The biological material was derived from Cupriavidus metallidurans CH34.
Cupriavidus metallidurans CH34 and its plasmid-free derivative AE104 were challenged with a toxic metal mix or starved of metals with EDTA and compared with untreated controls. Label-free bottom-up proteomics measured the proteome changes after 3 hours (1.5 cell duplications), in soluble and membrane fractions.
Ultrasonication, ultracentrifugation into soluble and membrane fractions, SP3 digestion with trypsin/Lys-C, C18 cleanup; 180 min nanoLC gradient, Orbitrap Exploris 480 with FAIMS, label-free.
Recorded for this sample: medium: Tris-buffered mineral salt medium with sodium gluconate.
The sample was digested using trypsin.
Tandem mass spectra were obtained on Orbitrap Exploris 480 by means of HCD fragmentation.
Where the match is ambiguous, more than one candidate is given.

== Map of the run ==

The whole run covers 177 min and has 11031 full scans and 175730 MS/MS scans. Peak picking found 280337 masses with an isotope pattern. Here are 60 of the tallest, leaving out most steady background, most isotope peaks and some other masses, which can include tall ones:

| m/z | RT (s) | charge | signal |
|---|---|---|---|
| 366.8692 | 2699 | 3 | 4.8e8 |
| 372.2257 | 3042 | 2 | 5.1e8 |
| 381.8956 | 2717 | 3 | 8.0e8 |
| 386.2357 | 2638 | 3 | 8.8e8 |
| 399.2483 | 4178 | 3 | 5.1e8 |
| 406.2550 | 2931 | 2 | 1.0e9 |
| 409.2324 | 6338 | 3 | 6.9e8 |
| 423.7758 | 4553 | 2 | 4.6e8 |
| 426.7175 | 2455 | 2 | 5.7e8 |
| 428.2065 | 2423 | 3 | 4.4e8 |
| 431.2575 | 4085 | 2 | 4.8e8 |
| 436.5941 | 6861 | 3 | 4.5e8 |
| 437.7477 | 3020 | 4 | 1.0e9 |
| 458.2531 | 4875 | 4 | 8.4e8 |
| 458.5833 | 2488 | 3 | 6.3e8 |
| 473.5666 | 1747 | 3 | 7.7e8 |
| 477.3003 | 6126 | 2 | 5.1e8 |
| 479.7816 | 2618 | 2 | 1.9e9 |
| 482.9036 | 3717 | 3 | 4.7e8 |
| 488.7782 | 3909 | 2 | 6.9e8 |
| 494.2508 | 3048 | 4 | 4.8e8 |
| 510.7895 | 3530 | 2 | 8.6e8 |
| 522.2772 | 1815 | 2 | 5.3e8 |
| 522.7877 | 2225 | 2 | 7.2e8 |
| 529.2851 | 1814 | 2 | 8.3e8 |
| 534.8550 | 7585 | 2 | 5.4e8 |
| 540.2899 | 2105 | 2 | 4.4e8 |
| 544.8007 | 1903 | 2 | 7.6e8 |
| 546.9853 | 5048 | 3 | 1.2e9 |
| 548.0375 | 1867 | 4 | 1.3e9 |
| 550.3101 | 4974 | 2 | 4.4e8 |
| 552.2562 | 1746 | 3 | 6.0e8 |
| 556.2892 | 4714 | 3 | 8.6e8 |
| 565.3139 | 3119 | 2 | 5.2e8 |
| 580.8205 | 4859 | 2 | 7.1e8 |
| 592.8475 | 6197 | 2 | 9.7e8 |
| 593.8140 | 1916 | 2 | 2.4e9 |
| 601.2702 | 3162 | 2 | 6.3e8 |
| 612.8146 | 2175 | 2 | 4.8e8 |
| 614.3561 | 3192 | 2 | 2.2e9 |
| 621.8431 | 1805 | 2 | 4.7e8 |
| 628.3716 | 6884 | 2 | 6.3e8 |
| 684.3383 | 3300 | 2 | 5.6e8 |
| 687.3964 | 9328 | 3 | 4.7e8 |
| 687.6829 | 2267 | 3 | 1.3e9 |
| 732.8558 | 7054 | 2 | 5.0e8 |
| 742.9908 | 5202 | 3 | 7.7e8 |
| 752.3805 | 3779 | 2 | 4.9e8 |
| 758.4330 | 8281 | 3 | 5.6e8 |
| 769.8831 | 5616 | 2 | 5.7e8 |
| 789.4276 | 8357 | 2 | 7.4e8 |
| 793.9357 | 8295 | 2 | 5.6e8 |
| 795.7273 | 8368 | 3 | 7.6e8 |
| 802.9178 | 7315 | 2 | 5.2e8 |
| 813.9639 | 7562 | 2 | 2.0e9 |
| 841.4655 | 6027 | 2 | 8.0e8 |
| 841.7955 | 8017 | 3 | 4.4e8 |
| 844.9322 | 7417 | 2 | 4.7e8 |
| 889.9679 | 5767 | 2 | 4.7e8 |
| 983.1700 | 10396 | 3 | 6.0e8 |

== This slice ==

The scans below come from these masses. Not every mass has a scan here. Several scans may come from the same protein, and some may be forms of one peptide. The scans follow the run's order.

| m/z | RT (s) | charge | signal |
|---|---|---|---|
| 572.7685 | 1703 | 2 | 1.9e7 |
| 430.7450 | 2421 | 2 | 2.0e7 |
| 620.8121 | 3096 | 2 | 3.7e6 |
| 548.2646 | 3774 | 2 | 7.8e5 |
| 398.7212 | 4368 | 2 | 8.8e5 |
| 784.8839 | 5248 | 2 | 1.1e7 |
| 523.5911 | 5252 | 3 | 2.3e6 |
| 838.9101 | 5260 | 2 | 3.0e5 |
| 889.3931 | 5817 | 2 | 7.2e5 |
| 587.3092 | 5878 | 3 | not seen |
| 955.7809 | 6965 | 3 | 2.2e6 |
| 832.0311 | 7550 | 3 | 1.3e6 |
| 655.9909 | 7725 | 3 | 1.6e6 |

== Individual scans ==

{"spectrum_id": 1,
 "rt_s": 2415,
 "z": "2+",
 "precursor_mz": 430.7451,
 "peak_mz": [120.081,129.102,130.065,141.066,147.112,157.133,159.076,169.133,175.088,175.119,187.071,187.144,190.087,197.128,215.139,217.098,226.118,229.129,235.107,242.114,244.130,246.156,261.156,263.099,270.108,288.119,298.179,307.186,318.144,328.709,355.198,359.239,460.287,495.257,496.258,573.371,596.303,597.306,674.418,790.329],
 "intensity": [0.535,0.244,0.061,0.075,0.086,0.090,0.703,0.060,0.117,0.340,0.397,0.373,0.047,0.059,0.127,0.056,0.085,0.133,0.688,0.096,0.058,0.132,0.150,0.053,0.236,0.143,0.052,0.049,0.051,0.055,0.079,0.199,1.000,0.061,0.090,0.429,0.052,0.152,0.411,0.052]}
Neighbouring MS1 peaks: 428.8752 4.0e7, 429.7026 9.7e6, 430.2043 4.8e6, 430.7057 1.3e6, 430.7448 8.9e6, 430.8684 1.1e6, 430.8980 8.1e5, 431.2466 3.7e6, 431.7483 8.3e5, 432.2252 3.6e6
Best match: DATLTIAR
Confidence: very high
Annotation:
159.076: a(2)
175.119: y(1)
187.071: b(2)
187.144: int(TL-CO)
197.128: int(TL-H2O)
215.139: int(TL)
229.129: y(2)-NH3
246.156: y(2)
270.108: b(3)-H2O
288.119: b(3)
328.709: y(6)-H2O 2+
359.239: y(3)
460.287: y(4)
573.371: y(5)
674.418: y(6)

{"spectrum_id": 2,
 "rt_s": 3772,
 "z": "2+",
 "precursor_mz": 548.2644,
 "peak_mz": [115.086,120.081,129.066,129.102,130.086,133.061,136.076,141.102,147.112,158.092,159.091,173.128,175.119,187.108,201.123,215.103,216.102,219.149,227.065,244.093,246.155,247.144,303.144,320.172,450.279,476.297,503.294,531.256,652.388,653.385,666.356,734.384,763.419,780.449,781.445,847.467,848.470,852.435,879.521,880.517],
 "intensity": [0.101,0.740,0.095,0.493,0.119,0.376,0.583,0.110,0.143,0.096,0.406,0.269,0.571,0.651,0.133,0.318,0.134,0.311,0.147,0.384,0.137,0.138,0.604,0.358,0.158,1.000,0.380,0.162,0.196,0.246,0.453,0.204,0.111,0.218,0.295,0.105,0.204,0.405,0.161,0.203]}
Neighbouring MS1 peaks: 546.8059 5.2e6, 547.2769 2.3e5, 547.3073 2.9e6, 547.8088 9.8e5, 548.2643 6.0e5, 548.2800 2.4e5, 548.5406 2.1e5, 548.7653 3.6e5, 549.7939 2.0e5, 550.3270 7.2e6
Best match: DQWYGLSAR
Confidence: high
Annotation:
136.076: imm(Y)
158.092: y(1)-NH3
159.091: imm(W)
175.119: y(1)
227.065: b(2)-NH3
244.093: b(2)
246.155: y(2)
503.294: y(5)
666.356: y(6)
852.435: y(7)

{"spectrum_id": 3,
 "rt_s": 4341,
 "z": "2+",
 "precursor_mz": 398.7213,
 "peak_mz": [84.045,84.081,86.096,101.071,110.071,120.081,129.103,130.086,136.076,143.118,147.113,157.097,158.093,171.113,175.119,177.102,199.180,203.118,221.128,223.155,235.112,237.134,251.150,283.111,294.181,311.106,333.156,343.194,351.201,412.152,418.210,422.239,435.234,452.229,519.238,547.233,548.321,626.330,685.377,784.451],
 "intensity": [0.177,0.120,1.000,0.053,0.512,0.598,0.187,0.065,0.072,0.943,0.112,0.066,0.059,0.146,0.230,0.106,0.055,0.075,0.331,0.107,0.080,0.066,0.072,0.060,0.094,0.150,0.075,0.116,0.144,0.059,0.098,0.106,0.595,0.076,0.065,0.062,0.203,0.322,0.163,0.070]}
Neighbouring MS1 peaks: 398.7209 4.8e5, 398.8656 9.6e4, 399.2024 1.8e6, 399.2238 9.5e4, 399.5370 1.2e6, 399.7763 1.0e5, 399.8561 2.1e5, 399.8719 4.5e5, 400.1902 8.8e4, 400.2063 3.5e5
Best match: GLGFAGFK
Confidence: very high
Annotation:
84.081: imm(K-NH3)
86.096: imm(L/I)
120.081: imm(F)
129.103: y(1)-H2O
130.086: y(1)-NH3
143.118: a(2)
147.113: y(1)
171.113: b(2)
294.181: y(2)
333.156: int(GFAG)
351.201: y(3)
422.239: y(4)
626.330: y(6)

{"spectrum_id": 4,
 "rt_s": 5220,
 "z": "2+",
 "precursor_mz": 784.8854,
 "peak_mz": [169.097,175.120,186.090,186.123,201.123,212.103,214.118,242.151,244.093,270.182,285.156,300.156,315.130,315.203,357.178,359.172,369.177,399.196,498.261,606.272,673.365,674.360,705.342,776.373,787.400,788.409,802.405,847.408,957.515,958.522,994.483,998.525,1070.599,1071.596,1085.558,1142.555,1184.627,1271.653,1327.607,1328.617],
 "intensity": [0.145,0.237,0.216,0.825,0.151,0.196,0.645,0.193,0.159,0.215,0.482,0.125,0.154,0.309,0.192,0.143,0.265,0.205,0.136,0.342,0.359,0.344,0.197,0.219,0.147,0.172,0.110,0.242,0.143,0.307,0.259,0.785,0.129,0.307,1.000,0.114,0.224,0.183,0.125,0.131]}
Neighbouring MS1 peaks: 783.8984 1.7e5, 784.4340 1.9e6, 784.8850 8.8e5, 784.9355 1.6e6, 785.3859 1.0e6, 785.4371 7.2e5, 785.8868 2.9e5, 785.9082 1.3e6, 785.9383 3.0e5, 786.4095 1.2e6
Best match: IQDAFFAAVGGTDEK
Confidence: very high
Annotation:
242.151: b(2)
357.178: b(3)
606.272: y(6)
705.342: y(7)
776.373: y(8)
847.408: y(9)
994.483: y(10)
1327.607: y(13)
1328.617: y(13) iso1

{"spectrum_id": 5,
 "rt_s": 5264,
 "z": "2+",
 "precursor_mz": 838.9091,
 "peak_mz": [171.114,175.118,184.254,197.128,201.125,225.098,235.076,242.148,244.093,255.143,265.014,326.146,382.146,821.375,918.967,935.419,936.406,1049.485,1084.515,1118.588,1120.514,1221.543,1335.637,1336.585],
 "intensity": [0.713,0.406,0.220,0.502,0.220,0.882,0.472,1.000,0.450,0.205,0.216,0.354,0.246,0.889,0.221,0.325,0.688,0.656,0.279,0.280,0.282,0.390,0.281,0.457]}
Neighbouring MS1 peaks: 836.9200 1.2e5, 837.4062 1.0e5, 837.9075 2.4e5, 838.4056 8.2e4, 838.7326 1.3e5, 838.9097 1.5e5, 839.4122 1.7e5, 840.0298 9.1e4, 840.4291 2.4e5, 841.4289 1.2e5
Best match: GLAVDTALN[Deamidated]SGEEFPR
Confidence: very high
Annotation:
171.114: b(2)
175.118: y(1)
242.148: b(3)
255.143: y(2)-NH3
821.375: y(7)
936.406: y(8)
1049.485: y(9)
1120.514: y(10)
1336.585: y(12)

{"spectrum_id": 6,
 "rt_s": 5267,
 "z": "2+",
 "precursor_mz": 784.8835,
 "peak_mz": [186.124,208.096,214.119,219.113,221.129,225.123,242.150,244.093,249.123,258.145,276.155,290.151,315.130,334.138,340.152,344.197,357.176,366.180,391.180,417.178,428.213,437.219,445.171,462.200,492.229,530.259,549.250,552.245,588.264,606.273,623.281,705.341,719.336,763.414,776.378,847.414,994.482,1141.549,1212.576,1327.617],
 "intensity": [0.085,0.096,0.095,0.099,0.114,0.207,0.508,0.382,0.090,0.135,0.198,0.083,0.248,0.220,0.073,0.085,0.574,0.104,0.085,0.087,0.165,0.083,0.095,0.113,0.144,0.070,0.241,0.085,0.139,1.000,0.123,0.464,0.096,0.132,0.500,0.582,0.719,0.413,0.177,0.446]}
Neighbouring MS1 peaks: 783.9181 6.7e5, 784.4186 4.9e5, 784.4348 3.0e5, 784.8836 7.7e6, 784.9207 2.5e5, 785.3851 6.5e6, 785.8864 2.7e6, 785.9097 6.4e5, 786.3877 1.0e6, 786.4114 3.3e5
The same precursor as scan 4. Recurring here: scan 4's b(2), b(3), y(6), y(7), y(8), y(9), y(10) and y(13).
Best match: IQDAFFAAVGGTDEK
Confidence: very high
Annotation:
214.119: int(VGG)
219.113: int(AF)
225.123: b(2)-NH3
242.150: b(2)
244.093: int(QD)
258.145: y(2)-H2O
276.155: y(2)
290.151: int(FAA)
315.130: int(QDA)
334.138: int(DAF)
340.152: b(3)-NH3
357.176: b(3)
366.180: int(AFF)
391.180: y(3)
428.213: b(4)
437.219: int(AFFA)
462.200: int(QDAF)
492.229: y(4)
549.250: y(5)
588.264: y(6)-H2O
606.273: y(6)
705.341: y(7)
719.336: y(14)-H2O 2+
776.378: y(8)
847.414: y(9)
994.482: y(10)
1141.549: y(11)
1327.617: y(13)

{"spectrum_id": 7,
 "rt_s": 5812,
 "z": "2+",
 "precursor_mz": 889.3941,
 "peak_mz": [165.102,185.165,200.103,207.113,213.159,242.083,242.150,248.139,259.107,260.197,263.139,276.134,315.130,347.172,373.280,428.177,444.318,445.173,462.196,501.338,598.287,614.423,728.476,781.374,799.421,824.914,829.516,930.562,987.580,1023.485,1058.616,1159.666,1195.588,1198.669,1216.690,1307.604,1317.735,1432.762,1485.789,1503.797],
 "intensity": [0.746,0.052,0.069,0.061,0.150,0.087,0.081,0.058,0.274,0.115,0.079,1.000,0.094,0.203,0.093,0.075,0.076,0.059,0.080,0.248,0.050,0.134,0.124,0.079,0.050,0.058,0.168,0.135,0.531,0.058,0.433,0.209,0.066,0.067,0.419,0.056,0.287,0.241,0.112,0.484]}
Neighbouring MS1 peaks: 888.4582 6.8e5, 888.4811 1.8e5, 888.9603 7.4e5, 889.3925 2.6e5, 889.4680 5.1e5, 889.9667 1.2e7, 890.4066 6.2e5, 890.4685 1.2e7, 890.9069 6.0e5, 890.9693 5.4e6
Best match: SFDNYQEIGAWYER
Confidence: low
Annotation:
207.113: a(2)
781.374: y(6)
1023.485: y(8)
Likely co-fragmented peptide: FQADTGTAGTTNLGALLK (2+, m/z 889.97): y(2) 260.197, b(2) 276.134, b(3) 347.172, y(3) 373.280, y(4) 444.318, b(4) 462.196, y(5) 501.338, y(6) 614.423, y(8) 829.516, y(9) 930.562, y(10) 987.580, y(11) 1058.616, y(12) 1159.666, y(13) 1216.690, y(14) 1317.735, y(15) 1432.762, y(16) 1503.797

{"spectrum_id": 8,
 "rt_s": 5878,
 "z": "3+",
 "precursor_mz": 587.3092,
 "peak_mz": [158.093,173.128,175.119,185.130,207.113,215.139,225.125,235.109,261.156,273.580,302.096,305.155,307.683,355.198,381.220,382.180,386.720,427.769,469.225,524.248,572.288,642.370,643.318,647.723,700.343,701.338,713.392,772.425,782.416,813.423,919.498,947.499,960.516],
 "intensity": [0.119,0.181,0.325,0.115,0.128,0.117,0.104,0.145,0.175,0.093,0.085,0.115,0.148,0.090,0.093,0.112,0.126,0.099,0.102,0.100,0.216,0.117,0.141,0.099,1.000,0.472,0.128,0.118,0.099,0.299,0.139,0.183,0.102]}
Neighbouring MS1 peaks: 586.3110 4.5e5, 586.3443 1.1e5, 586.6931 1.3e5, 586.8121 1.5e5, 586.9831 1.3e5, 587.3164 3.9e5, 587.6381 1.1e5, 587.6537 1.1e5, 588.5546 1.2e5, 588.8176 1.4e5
Best match: RKDELASFLGASYFR
Confidence: high
Annotation:
158.093: y(1)-NH3
175.119: y(1)
185.130: int(LA)
207.113: int(SF-CO)
235.109: int(SF)
305.155: y(2)-NH3
572.288: y(4)
643.318: y(5)
700.343: y(6)
713.392: b(6)
782.416: b(7)-H2O
813.423: y(7)
919.498: a(8)
947.499: b(8)

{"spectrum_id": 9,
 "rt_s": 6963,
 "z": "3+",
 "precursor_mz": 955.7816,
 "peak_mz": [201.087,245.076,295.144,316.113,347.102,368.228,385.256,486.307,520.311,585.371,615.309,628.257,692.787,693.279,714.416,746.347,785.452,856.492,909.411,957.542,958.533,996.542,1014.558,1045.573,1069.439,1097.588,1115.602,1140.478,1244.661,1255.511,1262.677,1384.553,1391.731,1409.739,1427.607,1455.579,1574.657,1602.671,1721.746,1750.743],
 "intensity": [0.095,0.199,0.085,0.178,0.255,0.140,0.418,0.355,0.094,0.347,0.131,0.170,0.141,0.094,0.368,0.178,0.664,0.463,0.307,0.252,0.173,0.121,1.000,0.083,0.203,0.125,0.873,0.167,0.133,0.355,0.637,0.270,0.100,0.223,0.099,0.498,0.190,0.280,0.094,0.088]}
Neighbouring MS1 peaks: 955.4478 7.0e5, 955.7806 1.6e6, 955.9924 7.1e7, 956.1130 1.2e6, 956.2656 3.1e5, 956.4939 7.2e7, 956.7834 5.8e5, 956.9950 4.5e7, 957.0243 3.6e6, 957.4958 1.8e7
Best match: ITRDEMYC[Carbamidomethyl]ADEAFFTGTAAEVTPIR via the M+1 peak
Confidence: very high
Annotation:
201.087: int(EA)
245.076: int(DE)
295.144: int(FF)
316.113: int(ADE)
347.102: int(C[Carbamidomethyl]AD)
368.228: y(3)-NH3
385.256: y(3)
486.307: y(4)
585.371: y(5)
615.309: b(5)
628.257: b(10) 2+
692.787: b(11) 2+
714.416: y(6)
746.347: b(6)
785.452: y(7)
856.492: y(8)
909.411: b(7)
957.542: y(9)
996.542: y(10)-H2O
1014.558: y(10)
1069.439: b(8)
1097.588: y(11)-H2O
1115.602: y(11)
1140.478: b(9)
1244.661: y(12)-H2O
1255.511: b(10)
1262.677: y(12)
1384.553: b(11)
1391.731: y(13)-H2O
1409.739: y(13)
1455.579: b(12)
1574.657: a(13)
1602.671: b(13)

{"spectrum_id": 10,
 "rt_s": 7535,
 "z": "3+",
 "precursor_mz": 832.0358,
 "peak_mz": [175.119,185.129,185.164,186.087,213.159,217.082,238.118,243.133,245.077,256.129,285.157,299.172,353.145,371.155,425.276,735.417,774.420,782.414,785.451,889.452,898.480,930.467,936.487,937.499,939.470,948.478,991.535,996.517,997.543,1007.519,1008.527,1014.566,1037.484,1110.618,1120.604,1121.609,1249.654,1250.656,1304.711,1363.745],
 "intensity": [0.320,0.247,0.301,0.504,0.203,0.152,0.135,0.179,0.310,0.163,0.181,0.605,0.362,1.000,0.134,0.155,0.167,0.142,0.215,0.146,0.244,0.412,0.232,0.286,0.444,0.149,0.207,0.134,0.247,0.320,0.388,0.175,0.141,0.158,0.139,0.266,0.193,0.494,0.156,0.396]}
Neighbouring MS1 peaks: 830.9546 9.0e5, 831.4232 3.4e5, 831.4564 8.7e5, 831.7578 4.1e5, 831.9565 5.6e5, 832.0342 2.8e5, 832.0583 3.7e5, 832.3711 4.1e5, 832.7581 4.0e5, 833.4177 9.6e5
Best match: DEMYC[Carbamidomethyl]ADEAFFTGTAAEVTPIR
Confidence: low
Annotation:
175.119: y(1)
217.082: a(2)
245.077: b(2)
785.451: y(7)
889.452: y(17)-H2O 2+
997.543: y(10)-NH3
1014.566: y(10)

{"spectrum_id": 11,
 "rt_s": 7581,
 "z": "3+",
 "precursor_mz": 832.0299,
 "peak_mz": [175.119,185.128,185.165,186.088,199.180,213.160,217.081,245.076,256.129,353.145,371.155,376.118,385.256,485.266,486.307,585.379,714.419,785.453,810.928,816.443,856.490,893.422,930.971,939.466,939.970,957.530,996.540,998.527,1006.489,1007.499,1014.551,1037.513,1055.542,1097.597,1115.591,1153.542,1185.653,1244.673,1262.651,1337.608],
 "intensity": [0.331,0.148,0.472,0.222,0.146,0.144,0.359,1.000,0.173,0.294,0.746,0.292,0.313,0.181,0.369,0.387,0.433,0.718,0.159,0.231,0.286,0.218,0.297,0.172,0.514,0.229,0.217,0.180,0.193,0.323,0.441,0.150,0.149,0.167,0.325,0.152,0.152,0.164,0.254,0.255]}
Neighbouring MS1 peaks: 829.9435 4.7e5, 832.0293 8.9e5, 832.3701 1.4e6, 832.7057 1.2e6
Best match: DEMYC[Carbamidomethyl]ADEAFFTGTAAEVTPIR
Confidence: high
Annotation:
175.119: y(1)
217.081: a(2)
245.076: b(2)
376.118: b(3)
385.256: y(3)
486.307: y(4)
585.379: y(5)
714.419: y(6)
785.453: y(7)
856.490: y(8)
957.530: y(9)
996.540: y(10)-H2O
1014.551: y(10)
1097.597: y(11)-H2O
1115.591: y(11)
1244.673: y(12)-H2O
1262.651: y(12)

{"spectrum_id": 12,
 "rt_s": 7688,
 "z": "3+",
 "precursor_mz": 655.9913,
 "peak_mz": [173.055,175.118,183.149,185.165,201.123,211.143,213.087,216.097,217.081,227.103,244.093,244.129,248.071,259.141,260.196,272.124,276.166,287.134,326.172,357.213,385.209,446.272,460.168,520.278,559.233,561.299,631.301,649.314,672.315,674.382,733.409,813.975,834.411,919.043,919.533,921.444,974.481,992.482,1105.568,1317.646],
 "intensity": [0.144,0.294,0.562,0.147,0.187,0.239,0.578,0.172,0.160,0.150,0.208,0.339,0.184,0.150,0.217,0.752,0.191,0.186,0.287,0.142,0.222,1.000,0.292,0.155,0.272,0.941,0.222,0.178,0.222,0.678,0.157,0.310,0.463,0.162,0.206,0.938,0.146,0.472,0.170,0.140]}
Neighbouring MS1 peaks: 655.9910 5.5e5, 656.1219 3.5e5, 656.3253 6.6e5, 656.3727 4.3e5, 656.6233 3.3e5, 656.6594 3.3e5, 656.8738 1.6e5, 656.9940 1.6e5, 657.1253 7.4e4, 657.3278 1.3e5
Best match: N[Deamidated]GVIYTPDLASC[Carbamidomethyl]LDGITR
Confidence: very high
Annotation:
173.055: b(2)
175.118: y(1)
213.087: int(PD)
244.129: a(3)
248.071: int(SC[Carbamidomethyl])
259.141: y(2)-NH3
272.124: b(3)
276.166: y(2)
326.172: int(PDL)
357.213: a(4)
385.209: b(4)
446.272: y(4)
561.299: y(5)
631.301: b(6)-H2O
649.314: b(6)
674.382: y(6)
834.411: y(7)
921.444: y(8)
974.481: b(9)
992.482: y(9)
1105.568: y(10)
1317.646: y(12)

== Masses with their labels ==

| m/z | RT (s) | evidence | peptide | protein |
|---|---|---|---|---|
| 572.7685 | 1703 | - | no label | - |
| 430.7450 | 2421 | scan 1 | DATLTIAR | ilvE |
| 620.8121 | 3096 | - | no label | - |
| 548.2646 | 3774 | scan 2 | DQWYGLSAR | mdoG |
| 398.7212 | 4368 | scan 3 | GLGFAGFK | mdoG |
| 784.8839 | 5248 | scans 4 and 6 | IQDAFFAAVGGTDEK | ilvE |
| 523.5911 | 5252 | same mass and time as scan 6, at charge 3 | IQDAFFAAVGGTDEK | ilvE |
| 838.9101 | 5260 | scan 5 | GLAVDTALN[Deamidated]SGEEFPR | mdoG |
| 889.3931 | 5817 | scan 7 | SFDNYQEIGAWYER (uncertain) | mdoG, if the peptide is right |
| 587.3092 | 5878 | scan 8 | RKDELASFLGASYFR | mdoG |
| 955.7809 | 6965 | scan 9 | ITRDEMYC[Carbamidomethyl]ADEAFFTGTAAEVTPIR via the M+1 peak | ilvE |
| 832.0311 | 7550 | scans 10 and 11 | DEMYC[Carbamidomethyl]ADEAFFTGTAAEVTPIR | ilvE |
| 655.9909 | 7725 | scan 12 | N[Deamidated]GVIYTPDLASC[Carbamidomethyl]LDGITR | ilvE |

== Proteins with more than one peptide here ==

- Scans 1, 4, 6, 9, 11 and 12: 5 peptides of Branched-chain-amino-acid aminotransferase (ilvE, Q1LR47). These scans cover residues 205-230, 241-265 and 284-298 of its 306 residues. Scan 10 may belong here too.
- Scans 2, 3, 5 and 8: 4 peptides of Glucans biosynthesis protein G (mdoG, Q1LE09). These scans cover residues 212-219, 229-243 and 248-272 of its 588 residues. Scan 7 may belong here too.